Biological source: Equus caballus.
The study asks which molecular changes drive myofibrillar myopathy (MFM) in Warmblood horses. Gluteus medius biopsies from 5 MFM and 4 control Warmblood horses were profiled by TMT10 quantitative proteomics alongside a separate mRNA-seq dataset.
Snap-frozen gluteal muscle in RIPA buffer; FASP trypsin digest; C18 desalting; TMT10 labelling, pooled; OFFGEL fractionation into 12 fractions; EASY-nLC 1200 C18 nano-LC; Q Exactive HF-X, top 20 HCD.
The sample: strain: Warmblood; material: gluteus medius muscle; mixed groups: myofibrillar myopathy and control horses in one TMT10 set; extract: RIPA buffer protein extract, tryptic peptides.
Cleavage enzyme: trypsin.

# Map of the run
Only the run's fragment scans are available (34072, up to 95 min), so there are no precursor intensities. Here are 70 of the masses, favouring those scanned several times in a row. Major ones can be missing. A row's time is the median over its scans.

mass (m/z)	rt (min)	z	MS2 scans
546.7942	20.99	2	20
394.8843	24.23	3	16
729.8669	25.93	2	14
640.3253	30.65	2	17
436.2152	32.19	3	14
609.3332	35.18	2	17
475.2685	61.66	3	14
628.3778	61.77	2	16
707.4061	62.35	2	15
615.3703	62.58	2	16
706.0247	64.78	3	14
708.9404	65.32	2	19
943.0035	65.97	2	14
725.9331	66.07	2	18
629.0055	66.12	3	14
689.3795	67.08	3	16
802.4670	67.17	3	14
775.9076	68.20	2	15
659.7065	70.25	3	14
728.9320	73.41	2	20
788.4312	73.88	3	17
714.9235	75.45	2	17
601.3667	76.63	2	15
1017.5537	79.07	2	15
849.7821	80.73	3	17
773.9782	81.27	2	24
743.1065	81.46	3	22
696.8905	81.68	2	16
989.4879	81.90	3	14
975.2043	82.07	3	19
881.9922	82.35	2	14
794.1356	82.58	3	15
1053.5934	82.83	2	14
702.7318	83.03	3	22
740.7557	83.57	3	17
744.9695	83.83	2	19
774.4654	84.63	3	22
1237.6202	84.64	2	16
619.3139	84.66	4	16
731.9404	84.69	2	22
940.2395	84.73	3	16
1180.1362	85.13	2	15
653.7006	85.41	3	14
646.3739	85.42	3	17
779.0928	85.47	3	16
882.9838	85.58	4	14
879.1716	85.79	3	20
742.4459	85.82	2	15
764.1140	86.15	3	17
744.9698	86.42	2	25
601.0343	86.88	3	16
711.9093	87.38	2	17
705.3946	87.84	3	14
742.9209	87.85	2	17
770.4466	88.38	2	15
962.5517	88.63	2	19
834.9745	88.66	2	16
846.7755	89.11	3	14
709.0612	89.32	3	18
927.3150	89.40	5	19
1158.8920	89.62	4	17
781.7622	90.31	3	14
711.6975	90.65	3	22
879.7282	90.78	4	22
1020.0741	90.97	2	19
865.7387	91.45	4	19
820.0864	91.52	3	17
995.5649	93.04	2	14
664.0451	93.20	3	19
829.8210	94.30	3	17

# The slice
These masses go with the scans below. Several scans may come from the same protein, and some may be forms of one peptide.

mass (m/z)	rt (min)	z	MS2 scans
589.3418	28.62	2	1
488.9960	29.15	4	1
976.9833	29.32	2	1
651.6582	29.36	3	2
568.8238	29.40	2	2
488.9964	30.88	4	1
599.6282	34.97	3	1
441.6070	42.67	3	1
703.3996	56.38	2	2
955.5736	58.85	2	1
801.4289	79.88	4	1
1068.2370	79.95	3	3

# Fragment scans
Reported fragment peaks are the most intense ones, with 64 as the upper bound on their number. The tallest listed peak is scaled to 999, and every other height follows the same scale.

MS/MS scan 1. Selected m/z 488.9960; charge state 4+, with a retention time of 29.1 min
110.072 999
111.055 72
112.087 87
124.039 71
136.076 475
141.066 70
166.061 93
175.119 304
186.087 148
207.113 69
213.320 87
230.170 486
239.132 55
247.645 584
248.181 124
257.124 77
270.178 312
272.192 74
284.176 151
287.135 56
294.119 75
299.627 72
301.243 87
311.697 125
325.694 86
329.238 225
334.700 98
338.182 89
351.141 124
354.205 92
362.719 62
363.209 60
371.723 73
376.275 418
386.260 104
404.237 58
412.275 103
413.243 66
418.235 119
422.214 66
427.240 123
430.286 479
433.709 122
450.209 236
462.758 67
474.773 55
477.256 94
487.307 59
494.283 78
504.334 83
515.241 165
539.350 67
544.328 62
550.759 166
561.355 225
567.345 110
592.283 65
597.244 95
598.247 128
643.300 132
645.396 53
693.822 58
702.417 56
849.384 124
What each peak is: y1 +R = 175.119, y3 +YR = 494.283, y3^2+ = 247.645, y7^2+ = 433.709, y8^2+ +Y = 515.241, y9^2+ +A = 550.759, y11^2+ +GQ = 643.300, y12^2+ +T = 693.822, b1 +[TMT6plex]-V = 329.238, b2 +T = 430.286, b3 +H = 567.345, b3^2+ = 284.176, b4^2+ +T = 334.700, b5^2+ +G = 363.209, b6^2+ +Q = 427.240, b7^2+ +A = 462.758, y3-17 = 477.256, y3-17^2+ = 239.132, y4-17 = 592.283, y7-17 = 849.384, b2-18 = 412.275, b4-18^2+ = 325.694, b5-18^2+ = 354.205, b6-18^2+ = 418.235, a1 = 301.243, a3 = 539.350, internal GQ = 186.087, internal GQA = 257.124, internal TGQ = 287.135, imm H = 110.072, imm R-17 = 112.087, imm Y = 136.076, tag ion = 230.170
Call: [TMT6plex]-VTHTGQAYGAEDYRR
Estimated probability: 99%
Not ruled out: none in contention

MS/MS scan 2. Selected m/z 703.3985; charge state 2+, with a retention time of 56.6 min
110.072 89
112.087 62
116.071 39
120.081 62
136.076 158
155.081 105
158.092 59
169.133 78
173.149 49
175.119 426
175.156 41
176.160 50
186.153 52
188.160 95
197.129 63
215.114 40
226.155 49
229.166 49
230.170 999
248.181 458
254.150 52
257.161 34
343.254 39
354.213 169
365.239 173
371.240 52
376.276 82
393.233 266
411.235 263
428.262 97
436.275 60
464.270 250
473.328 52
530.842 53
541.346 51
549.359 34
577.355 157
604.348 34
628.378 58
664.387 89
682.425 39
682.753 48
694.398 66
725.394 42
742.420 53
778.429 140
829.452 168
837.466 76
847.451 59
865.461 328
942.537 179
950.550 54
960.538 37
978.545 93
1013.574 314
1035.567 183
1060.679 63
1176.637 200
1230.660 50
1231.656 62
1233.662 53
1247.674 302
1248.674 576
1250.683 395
What each peak is: y1 +R = 175.119, y3 +PV = 371.240, y4 +G = 428.262, y5 +I = 541.346, y6 +S = 628.378, y7 +N = 742.420, y8 +S = 829.452, y9 +L = 942.537, y10 +A = 1013.574, b1 +[TMT6plex]-Y = 393.233, b2 +A = 464.270, b3 +L = 577.355, b4 +S = 664.387, b5 +N = 778.429, b6 +S = 865.461, b7 +I = 978.545, b8 +G = 1035.567, y1-17 = 158.092, y2-17 = 257.161, y3-17 = 354.213, y4-17 = 411.235, y7-17 = 725.394, b6-18 = 847.451, b7-18 = 960.538, a1 = 365.239, a2 = 436.275, a3 = 549.359, a6 = 837.466, a7 = 950.550, parent-18^2+ = 694.398, internal GP = 155.081, internal PV-28 = 169.133, internal PV = 197.129, internal GPV = 254.150, imm R-17 = 112.087, imm Y = 136.076, tag ion = 230.170
Call: [TMT6plex]-YALSNSIGPVR
Estimated probability: 99%
Not ruled out: none in contention

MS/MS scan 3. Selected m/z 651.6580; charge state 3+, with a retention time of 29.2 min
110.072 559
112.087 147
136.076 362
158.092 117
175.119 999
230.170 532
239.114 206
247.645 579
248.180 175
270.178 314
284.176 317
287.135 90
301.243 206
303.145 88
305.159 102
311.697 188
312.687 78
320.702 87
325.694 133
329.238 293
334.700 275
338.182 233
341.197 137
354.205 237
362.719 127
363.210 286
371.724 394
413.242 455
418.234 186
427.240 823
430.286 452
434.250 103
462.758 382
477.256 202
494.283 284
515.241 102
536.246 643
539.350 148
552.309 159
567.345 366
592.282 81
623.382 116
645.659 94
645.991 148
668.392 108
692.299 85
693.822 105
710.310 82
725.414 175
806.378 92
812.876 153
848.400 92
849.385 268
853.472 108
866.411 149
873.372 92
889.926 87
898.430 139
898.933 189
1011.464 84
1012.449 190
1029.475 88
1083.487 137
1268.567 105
The same neutral mass as scan 1, in a different charge state and at about the same time. Recurring here: scan 1's b5^2+, b6^2+, b7^2+, y1, y3, y3^2+, y8^2+ and y12^2+.
What each peak is: y1 +R = 175.119, y3 +YR = 494.283, y3^2+ = 247.645, y4^2+ +D = 305.159, y7 +GAE = 866.411, y8 +Y = 1029.475, y8^2+ = 515.241, y12^2+ = 693.822, y14^2+ +TH = 812.876, b1 +[TMT6plex]-V = 329.238, b2 +T = 430.286, b3 +H = 567.345, b3^2+ = 284.176, b4 +T = 668.392, b4^2+ = 334.700, b5 +G = 725.414, b5^2+ = 363.210, b6 +Q = 853.472, b6^2+ = 427.240, b7^2+ +A = 462.758, y1-17 = 158.092, y3-17 = 477.256, y4-17 = 592.282, y7-18 = 848.400, y7-17 = 849.385, y8-18 = 1011.464, y8-17 = 1012.449, y9-17 = 1083.487, y11-17 = 1268.567, b4-18^2+ = 325.694, b5-18^2+ = 354.205, b6-18^2+ = 418.234, a1 = 301.243, a3 = 539.350, parent-18^3+ = 645.659, parent-17^3+ = 645.991, internal TH = 239.114, internal TGQ = 287.135, imm H = 110.072, imm R-17 = 112.087, imm Y = 136.076, tag ion = 230.170
Call: [TMT6plex]-VTHTGQAYGAEDYRR
Estimated probability: 99%
Not ruled out: none in contention

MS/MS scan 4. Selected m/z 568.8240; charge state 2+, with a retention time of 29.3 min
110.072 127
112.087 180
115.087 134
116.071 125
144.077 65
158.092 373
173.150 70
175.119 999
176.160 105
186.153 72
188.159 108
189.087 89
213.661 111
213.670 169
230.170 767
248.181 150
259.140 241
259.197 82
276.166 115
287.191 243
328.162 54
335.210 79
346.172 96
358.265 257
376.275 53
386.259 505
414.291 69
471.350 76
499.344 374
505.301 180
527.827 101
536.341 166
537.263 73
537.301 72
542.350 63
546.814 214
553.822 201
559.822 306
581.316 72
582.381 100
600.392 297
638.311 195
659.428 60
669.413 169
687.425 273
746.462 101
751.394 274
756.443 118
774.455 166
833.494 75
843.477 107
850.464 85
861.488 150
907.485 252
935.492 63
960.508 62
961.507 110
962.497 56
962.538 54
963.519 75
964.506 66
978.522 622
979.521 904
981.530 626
What each peak is: y1 +R = 175.119, y2 +T = 276.166, y5 +SSS = 537.263, y6 +T = 638.311, y7 +I = 751.394, y8 +V = 850.464, b1 +[TMT6plex]-G = 287.191, b2 +V = 386.259, b3 +I = 499.344, b4 +T = 600.392, b5 +S = 687.425, b6 +S = 774.455, b7 +S = 861.488, b8 +T = 962.538, y1-17 = 158.092, y2-17 = 259.140, y3-17 = 346.172, b4-18 = 582.381, b5-18 = 669.413, b6-18 = 756.443, b7-18 = 843.477, a1 = 259.197, a2 = 358.265, a3 = 471.350, a5 = 659.428, a6 = 746.462, a7 = 833.494, parent-18^2+ = 559.822, internal TS = 189.087, imm R-17 = 112.087, tag ion = 230.170
Call: [TMT6plex]-GVITSSSTR
Estimated probability: 99%
Not ruled out: none in contention

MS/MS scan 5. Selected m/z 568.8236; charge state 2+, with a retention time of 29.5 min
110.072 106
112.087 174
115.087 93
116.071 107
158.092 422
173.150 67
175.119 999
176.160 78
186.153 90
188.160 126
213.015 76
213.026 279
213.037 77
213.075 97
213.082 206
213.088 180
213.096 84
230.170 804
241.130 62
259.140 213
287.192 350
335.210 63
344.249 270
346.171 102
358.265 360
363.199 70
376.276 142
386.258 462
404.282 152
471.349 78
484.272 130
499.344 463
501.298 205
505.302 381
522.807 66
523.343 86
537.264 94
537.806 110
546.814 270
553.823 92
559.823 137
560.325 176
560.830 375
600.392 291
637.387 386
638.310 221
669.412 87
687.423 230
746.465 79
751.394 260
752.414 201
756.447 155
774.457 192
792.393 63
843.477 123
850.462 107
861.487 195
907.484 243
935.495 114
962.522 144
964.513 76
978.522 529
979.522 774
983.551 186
The same precursor as scan 4 and at about the same time. The peaks in common include scan 4's b5, b6, b7, y1, y5, y6, y7 and y8.
What each peak is: y1 +R = 175.119, y3 +ST = 363.199, y5 +SS = 537.264, y6 +T = 638.310, y7 +I = 751.394, y8 +V = 850.462, b1 +[TMT6plex]-G = 287.192, b2 +V = 386.258, b3 +I = 499.344, b4 +T = 600.392, b5 +S = 687.423, b6 +S = 774.457, b7 +S = 861.487, y1-17 = 158.092, y2-17 = 259.140, y3-17 = 346.171, b5-18 = 669.412, b6-18 = 756.447, b7-18 = 843.477, a2 = 358.265, a3 = 471.349, a6 = 746.465, parent-18^2+ = 559.823, imm R-17 = 112.087, tag ion = 230.170, parent-18^2+ M+1 = 560.325
Call: [TMT6plex]-GVITSSSTR
Estimated probability: 99%
Not ruled out: none in contention

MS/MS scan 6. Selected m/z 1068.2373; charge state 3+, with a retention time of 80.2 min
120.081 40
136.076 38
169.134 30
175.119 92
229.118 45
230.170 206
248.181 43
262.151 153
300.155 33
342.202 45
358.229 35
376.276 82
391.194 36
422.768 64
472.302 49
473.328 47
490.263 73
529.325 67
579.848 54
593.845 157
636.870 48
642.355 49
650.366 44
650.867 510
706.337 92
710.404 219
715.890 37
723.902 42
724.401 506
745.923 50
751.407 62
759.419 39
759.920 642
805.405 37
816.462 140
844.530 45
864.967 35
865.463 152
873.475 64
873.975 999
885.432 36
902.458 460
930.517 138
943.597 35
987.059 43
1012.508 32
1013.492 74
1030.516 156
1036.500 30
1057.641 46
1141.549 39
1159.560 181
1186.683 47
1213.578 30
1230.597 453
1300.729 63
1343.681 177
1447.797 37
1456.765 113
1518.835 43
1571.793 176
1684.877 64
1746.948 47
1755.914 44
What each peak is: y1 +R = 175.119, y2 +S = 262.151, y3 +E = 391.194, y4 +V = 490.263, y6 +SE = 706.337, y7 +V = 805.405, y8 +P = 902.458, y9 +Q = 1030.516, y10 +E = 1159.560, y11 +A = 1230.597, y12 +I = 1343.681, y13 +L = 1456.765, y14 +D = 1571.793, y15 +I = 1684.877, y16 +A = 1755.914, b1 +[TMT6plex]-Q = 358.229, b3 +K[TMT6plex]E = 844.530, b3^2+ = 422.768, b4 +V = 943.597, b4^2+ = 472.302, b5 +N = 1057.641, b5^2+ = 529.325, b6 +E = 1186.683, b6^2+ = 593.845, b7 +N = 1300.729, b7^2+ = 650.867, b8 +F = 1447.797, b8^2+ = 724.401, b9 +A = 1518.835, b9^2+ = 759.920, b10^2+ +I = 816.462, b11 +D = 1746.948, b11^2+ = 873.975, b12^2+ +L = 930.517, b13^2+ +I = 987.059, y8-17 = 885.432, y9-18 = 1012.508, y9-17 = 1013.492, y10-18 = 1141.549, y11-17 = 1213.578, b7-17^2+ = 642.355, b8-17^2+ = 715.890, b9-17^2+ = 751.407, b11-18^2+ = 864.967, b11-17^2+ = 865.463, internal EV = 229.118, internal AID = 300.155, internal IDL = 342.202, imm F = 120.081, tag ion = 230.170
Call: [TMT6plex]-QK[TMT6plex]EVNENFAIDLIAEQPVSEVESR
Estimated probability: 99%
Not ruled out: none in contention

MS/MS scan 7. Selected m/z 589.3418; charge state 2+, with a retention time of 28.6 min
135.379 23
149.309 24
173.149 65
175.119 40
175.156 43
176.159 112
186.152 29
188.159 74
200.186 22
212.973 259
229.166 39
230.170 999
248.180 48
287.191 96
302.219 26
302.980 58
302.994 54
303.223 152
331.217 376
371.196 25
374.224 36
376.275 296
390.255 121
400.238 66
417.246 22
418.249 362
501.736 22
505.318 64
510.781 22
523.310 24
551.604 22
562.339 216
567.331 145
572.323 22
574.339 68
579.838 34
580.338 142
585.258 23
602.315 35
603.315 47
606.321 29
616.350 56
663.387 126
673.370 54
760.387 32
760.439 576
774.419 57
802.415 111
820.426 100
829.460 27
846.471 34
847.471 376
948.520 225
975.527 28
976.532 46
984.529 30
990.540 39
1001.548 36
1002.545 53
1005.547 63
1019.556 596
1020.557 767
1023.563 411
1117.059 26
What each peak is: y1 +K[TMT6plex] = 376.275, y2 +E = 505.318, y3 +G = 562.339, y4 +T = 663.387, y5 +P = 760.439, y6 +S = 847.471, b1 +[TMT6plex]-T = 331.217, b2 +S = 418.249, b4 +PT = 616.350, b5 +G = 673.370, b6 +E = 802.415, y6-18 = 829.460, b2-18 = 400.238, a1 = 303.223, a2 = 390.255, a6 = 774.419, parent-18^2+ = 580.338, tag ion = 230.170
Call: [TMT6plex]-TSPTGEK[TMT6plex]
Estimated probability: 99%
Not ruled out: none in contention

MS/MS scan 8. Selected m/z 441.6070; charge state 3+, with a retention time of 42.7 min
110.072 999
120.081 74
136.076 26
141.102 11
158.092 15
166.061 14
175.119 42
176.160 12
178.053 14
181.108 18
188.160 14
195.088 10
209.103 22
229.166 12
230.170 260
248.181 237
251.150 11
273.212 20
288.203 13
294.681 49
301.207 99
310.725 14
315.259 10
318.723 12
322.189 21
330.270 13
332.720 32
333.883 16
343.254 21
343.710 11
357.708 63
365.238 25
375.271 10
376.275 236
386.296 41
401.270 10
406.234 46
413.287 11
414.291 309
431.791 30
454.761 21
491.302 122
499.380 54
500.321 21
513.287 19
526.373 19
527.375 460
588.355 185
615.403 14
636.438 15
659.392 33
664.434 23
What each peak is: y1 +K[TMT6plex] = 376.275, y2 +D = 491.302, y3 +P = 588.355, y3^2+ = 294.681, y4 +A = 659.392, b1 +[TMT6plex]-A = 301.207, b2 +L = 414.291, b3 +L = 527.375, b4 +H = 664.434, b4^2+ = 332.720, a1 = 273.212, a2 = 386.296, a3 = 499.380, a4 = 636.438, internal HA-28 = 181.108, internal HA = 209.103, internal LH = 251.150, internal LHA = 322.189, imm H = 110.072, tag ion = 230.170
Call: [TMT6plex]-ALLHAPDK[TMT6plex]
Estimated probability: 99%
Not ruled out: none in contention

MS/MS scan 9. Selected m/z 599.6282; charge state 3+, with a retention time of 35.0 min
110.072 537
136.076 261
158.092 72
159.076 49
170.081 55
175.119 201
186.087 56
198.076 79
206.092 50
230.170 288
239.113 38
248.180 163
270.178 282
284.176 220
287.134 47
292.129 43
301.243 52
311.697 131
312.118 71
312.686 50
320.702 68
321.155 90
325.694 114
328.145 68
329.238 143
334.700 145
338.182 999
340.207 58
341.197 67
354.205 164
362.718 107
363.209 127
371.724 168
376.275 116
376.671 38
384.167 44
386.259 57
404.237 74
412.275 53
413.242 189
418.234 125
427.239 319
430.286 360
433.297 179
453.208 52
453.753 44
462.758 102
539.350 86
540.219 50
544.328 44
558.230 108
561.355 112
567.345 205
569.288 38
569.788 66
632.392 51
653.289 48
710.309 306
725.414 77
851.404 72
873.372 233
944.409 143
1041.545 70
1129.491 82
Compared with scan 3, this peptide measures about 156.09 Da lighter. The peaks in common include that scan's b3, b3^2+, b4^2+, b5, b5^2+, b6^2+, b7^2+ and y1. Moved by the same mass: scan 3's y7 to 710.309 (y6 here), y8 to 873.372 (y7 here).
What each peak is: y1 +R = 175.119, y2 +Y = 338.182, y3 +D = 453.208, y5 +AE = 653.289, y6 +G = 710.309, y7 +Y = 873.372, y8 +A = 944.409, y10 +GQ = 1129.491, b1 +[TMT6plex]-V = 329.238, b2 +T = 430.286, b3 +H = 567.345, b3^2+ = 284.176, b4^2+ +T = 334.700, b5 +G = 725.414, b5^2+ = 363.209, b6^2+ +Q = 427.239, b7^2+ +A = 462.758, y1-17 = 158.092, y2-17 = 321.155, b2-18 = 412.275, b4-18^2+ = 325.694, b5-18^2+ = 354.205, b6-18^2+ = 418.234, b7-18^2+ = 453.753, a1 = 301.243, a3 = 539.350, internal TG = 159.076, internal GQ = 186.087, internal TH = 239.113, internal TGQ = 287.134, internal AYG = 292.129, imm H = 110.072, imm Y = 136.076, tag ion = 230.170
Call: [TMT6plex]-VTHTGQAYGAEDYR
Estimated probability: 99%
Not ruled out: none in contention

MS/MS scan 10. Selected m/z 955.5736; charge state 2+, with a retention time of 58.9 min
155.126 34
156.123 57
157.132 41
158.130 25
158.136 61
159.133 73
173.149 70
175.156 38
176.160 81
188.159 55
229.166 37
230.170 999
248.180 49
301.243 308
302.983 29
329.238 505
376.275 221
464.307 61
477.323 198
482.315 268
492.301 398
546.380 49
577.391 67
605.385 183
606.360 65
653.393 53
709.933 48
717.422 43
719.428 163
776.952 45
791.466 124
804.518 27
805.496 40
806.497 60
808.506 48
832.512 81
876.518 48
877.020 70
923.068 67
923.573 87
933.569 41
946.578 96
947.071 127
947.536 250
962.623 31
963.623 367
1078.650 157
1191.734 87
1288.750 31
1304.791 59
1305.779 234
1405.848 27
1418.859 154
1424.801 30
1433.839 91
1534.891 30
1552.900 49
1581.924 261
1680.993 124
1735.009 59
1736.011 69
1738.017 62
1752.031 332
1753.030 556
What each peak is: y1 +K[TMT6plex] = 376.275, y2 +T = 477.323, y3 +E = 606.360, y4 +K[TMT6plex] = 963.623, y5 +D = 1078.650, y6 +L = 1191.734, y7 +N = 1305.779, y7^2+ = 653.393, y8 +I = 1418.859, y8^2+ = 709.933, y9 +Y = 1581.924, y9^2+ = 791.466, b1 +[TMT6plex]-V = 329.238, b2 +Y = 492.301, b3 +I = 605.385, b4 +N = 719.428, b5 +L = 832.512, b6 +D = 947.536, b7 +K[TMT6plex] = 1304.791, b8 +E = 1433.839, b8^2+ = 717.422, b9 +T = 1534.891, y7-17 = 1288.750, a1 = 301.243, a2 = 464.307, a3 = 577.391, a5 = 804.518, a8 = 1405.848, parent-18^2+ = 946.578, parent-17^2+ = 947.071, tag ion = 230.170
Call: [TMT6plex]-VYINLDK[TMT6plex]ETK[TMT6plex]
Estimated probability: 99%
Not ruled out: none in contention

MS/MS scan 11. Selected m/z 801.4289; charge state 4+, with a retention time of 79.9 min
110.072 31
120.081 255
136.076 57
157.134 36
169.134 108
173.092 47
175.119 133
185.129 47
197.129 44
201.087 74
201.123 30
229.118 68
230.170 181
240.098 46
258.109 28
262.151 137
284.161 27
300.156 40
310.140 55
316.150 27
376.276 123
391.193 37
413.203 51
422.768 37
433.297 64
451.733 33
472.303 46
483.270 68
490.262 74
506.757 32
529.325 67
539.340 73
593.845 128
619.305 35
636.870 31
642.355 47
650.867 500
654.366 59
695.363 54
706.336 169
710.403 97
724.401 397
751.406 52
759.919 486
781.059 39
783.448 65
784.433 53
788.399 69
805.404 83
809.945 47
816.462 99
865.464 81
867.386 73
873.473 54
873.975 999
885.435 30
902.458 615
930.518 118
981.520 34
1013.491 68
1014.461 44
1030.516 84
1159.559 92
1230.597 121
Same neutral mass as scan 6, at another charge and at about the same time. Recurring here: that scan's y3, y4, y6, y7, y8, y9, y10 and y11.
What each peak is: y1 +R = 175.119, y2 +S = 262.151, y3 +E = 391.193, y4 +V = 490.262, y5 +E = 619.305, y6 +S = 706.336, y7 +V = 805.404, y8 +P = 902.458, y8^2+ = 451.733, y9 +Q = 1030.516, y10 +E = 1159.559, y11 +A = 1230.597, b3^2+ +[TMT6plex]-QK[TMT6plex]E = 422.768, b4^2+ +V = 472.303, b5^2+ +N = 529.325, b6^2+ +E = 593.845, b7^2+ +N = 650.867, b8^2+ +F = 724.401, b9^2+ +A = 759.919, b10^2+ +I = 816.462, b11^2+ +D = 873.975, b12^2+ +L = 930.518, y8-17 = 885.435, y9-17 = 1013.491, y9-18^2+ = 506.757, b7-17^2+ = 642.355, b9-17^2+ = 751.406, b11-17^2+ = 865.464, internal AI-28 = 157.134, internal PV-28 = 169.134, internal AE-28 = 173.092, internal AI = 185.129, internal PV = 197.129, internal AE = 201.087, internal EV-28 = 201.123, internal EV = 229.118, internal EQ-18 = 240.098, internal EQ = 258.109, internal PVS = 284.161, internal AID = 300.156, internal VSE = 316.150, internal PVSE = 413.203, imm F = 120.081, tag ion = 230.170
Call: [TMT6plex]-QK[TMT6plex]EVNENFAIDLIAEQPVSEVESR
Estimated probability: 99%
Not ruled out: none in contention

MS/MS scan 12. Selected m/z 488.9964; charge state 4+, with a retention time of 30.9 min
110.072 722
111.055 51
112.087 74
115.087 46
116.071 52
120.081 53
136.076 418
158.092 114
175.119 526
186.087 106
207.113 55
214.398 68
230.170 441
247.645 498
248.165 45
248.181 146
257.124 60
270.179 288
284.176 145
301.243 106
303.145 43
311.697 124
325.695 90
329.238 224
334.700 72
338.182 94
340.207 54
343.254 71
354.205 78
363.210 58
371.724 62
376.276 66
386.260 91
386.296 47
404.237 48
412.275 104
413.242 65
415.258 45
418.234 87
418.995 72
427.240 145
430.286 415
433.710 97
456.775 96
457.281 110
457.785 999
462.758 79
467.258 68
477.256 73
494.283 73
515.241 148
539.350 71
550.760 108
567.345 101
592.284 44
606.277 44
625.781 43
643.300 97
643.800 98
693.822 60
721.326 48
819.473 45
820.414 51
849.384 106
The same precursor as scan 1, but 2 min later. Recurring here: that scan's y1, y3, y3^2+, y7^2+, y8^2+, y9^2+, y11^2+ and y12^2+.
What each peak is: y1 +R = 175.119, y3 +YR = 494.283, y3^2+ = 247.645, y7^2+ = 433.710, y8^2+ +Y = 515.241, y9^2+ +A = 550.760, y11^2+ +GQ = 643.300, y12^2+ +T = 693.822, b1 +[TMT6plex]-V = 329.238, b2 +T = 430.286, b3 +H = 567.345, b3^2+ = 284.176, b4^2+ +T = 334.700, b5^2+ +G = 363.210, b6^2+ +Q = 427.240, b7^2+ +A = 462.758, y1-17 = 158.092, y3-17 = 477.256, y4-17 = 592.284, y5-17 = 721.326, y7-17 = 849.384, y10-17^2+ = 606.277, b2-18 = 412.275, b4-18^2+ = 325.695, b5-18^2+ = 354.205, b6-18^2+ = 418.234, a1 = 301.243, a3 = 539.350, internal GQ = 186.087, internal GQA = 257.124, imm H = 110.072, imm R-17 = 112.087, imm Y = 136.076, tag ion = 230.170, y11^2+ M+1 = 643.800
Call: [TMT6plex]-VTHTGQAYGAEDYRR
Estimated probability: 99%
Not ruled out: none in contention

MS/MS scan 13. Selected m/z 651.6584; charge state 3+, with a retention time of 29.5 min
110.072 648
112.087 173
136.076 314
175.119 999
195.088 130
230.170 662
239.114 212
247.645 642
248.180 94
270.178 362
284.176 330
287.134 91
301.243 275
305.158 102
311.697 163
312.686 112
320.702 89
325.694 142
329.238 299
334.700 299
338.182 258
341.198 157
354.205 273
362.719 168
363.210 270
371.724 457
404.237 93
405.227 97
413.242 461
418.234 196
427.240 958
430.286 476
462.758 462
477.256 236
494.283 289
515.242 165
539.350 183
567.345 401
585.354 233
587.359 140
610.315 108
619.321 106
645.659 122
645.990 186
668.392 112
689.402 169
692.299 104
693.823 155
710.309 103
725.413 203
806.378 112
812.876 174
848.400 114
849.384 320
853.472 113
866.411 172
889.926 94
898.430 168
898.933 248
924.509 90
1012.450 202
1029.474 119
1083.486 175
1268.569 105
The same precursor as scan 3 and at about the same time. Recurring here: scan 3's y3, y3^2+, y4^2+, y7, y8, y8^2+, y12^2+ and y14^2+.
What each peak is: y1 +R = 175.119, y3 +YR = 494.283, y3^2+ = 247.645, y4^2+ +D = 305.158, y7 +GAE = 866.411, y8 +Y = 1029.474, y8^2+ = 515.242, y12^2+ = 693.823, y14^2+ +TH = 812.876, b1 +[TMT6plex]-V = 329.238, b2 +T = 430.286, b3 +H = 567.345, b3^2+ = 284.176, b4 +T = 668.392, b4^2+ = 334.700, b5 +G = 725.413, b5^2+ = 363.210, b6 +Q = 853.472, b6^2+ = 427.240, b7 +A = 924.509, b7^2+ = 462.758, y3-17 = 477.256, y7-18 = 848.400, y7-17 = 849.384, y8-17 = 1012.450, y9-17 = 1083.486, y11-17 = 1268.569, b4-18^2+ = 325.694, b5-18^2+ = 354.205, b6-18^2+ = 418.234, a1 = 301.243, a3 = 539.350, parent-18^3+ = 645.659, parent-17^3+ = 645.990, internal TH = 239.114, internal TGQ = 287.134, imm H = 110.072, imm R-17 = 112.087, imm Y = 136.076, tag ion = 230.170
Call: [TMT6plex]-VTHTGQAYGAEDYRR
Estimated probability: 99%
Not ruled out: none in contention

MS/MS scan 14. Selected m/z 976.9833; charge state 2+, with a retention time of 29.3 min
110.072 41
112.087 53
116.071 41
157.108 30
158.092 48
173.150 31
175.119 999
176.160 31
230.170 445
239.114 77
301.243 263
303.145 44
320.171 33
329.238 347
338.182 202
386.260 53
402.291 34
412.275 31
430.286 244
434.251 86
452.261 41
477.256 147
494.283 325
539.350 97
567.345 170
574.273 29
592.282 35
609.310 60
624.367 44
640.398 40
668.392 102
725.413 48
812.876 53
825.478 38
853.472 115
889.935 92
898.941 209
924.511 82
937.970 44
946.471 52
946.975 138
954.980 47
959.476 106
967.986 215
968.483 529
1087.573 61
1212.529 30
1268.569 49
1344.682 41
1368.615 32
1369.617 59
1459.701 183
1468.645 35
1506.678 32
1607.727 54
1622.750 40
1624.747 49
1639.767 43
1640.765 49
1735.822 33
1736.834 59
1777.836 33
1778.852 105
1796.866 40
The same neutral mass as scan 3, in a different charge state and at about the same time. The peaks in common include that scan's b2, b3, b4, b5, b6, y1, y3 and y14^2+.
What each peak is: y1 +R = 175.119, y3 +YR = 494.283, y4 +D = 609.310, y14 = 1624.747, y14^2+ = 812.876, b1 +[TMT6plex]-V = 329.238, b2 +T = 430.286, b3 +H = 567.345, b4 +T = 668.392, b5 +G = 725.413, b6 +Q = 853.472, b7 +A = 924.511, b8 +Y = 1087.573, b11 +GAE = 1344.682, b12 +D = 1459.701, b13 +Y = 1622.750, b14 +R = 1778.852, b14^2+ = 889.935, y1-18 = 157.108, y1-17 = 158.092, y3-17 = 477.256, y4-17 = 592.282, y11-17 = 1268.569, y12-17 = 1369.617, y13-17 = 1506.678, y14-17 = 1607.727, b2-18 = 412.275, a1 = 301.243, a2 = 402.291, a3 = 539.350, a4 = 640.398, a6 = 825.478, parent-18^2+ = 967.986, parent-17^2+ = 968.483, internal TH = 239.114, internal YR = 320.171, imm H = 110.072, imm R-17 = 112.087, tag ion = 230.170
Call: [TMT6plex]-VTHTGQAYGAEDYRR
Estimated probability: 99%
Not ruled out: none in contention

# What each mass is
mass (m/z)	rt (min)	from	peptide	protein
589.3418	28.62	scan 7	[TMT6plex]-TSPTGEK[TMT6plex]	NDUFS6
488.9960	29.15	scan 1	[TMT6plex]-VTHTGQAYGAEDYRR	NDUFS6
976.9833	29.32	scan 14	[TMT6plex]-VTHTGQAYGAEDYRR	NDUFS6
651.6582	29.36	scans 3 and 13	[TMT6plex]-VTHTGQAYGAEDYRR	NDUFS6
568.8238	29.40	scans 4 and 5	[TMT6plex]-GVITSSSTR	NID1
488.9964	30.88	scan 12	[TMT6plex]-VTHTGQAYGAEDYRR	NDUFS6
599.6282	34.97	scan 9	[TMT6plex]-VTHTGQAYGAEDYR	NDUFS6
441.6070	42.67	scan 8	[TMT6plex]-ALLHAPDK[TMT6plex]	NID1
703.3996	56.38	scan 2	[TMT6plex]-YALSNSIGPVR	NID1
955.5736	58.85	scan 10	[TMT6plex]-VYINLDK[TMT6plex]ETK[TMT6plex]	NDUFS6
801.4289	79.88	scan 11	[TMT6plex]-QK[TMT6plex]EVNENFAIDLIAEQPVSEVESR	NDUFS6
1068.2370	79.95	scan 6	[TMT6plex]-QK[TMT6plex]EVNENFAIDLIAEQPVSEVESR	NDUFS6

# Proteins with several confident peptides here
- Scans 1, 3, 6, 7, 9, 10, 11, 12, 13 and 14: 5 peptides of NADH dehydrogenase [ubiquinone] iron-sulfur protein 6, mitochondrial (NDUFS6, F6XVS1). These scans cover residues 165-186, 193-216 and 232-241 of its 257 residues.
- Scans 2, 4, 5 and 8: 3 peptides of Nidogen-1 (NID1, F6XH19). These scans cover residues 598-606, 670-680 and 990-997 of its 1266 residues.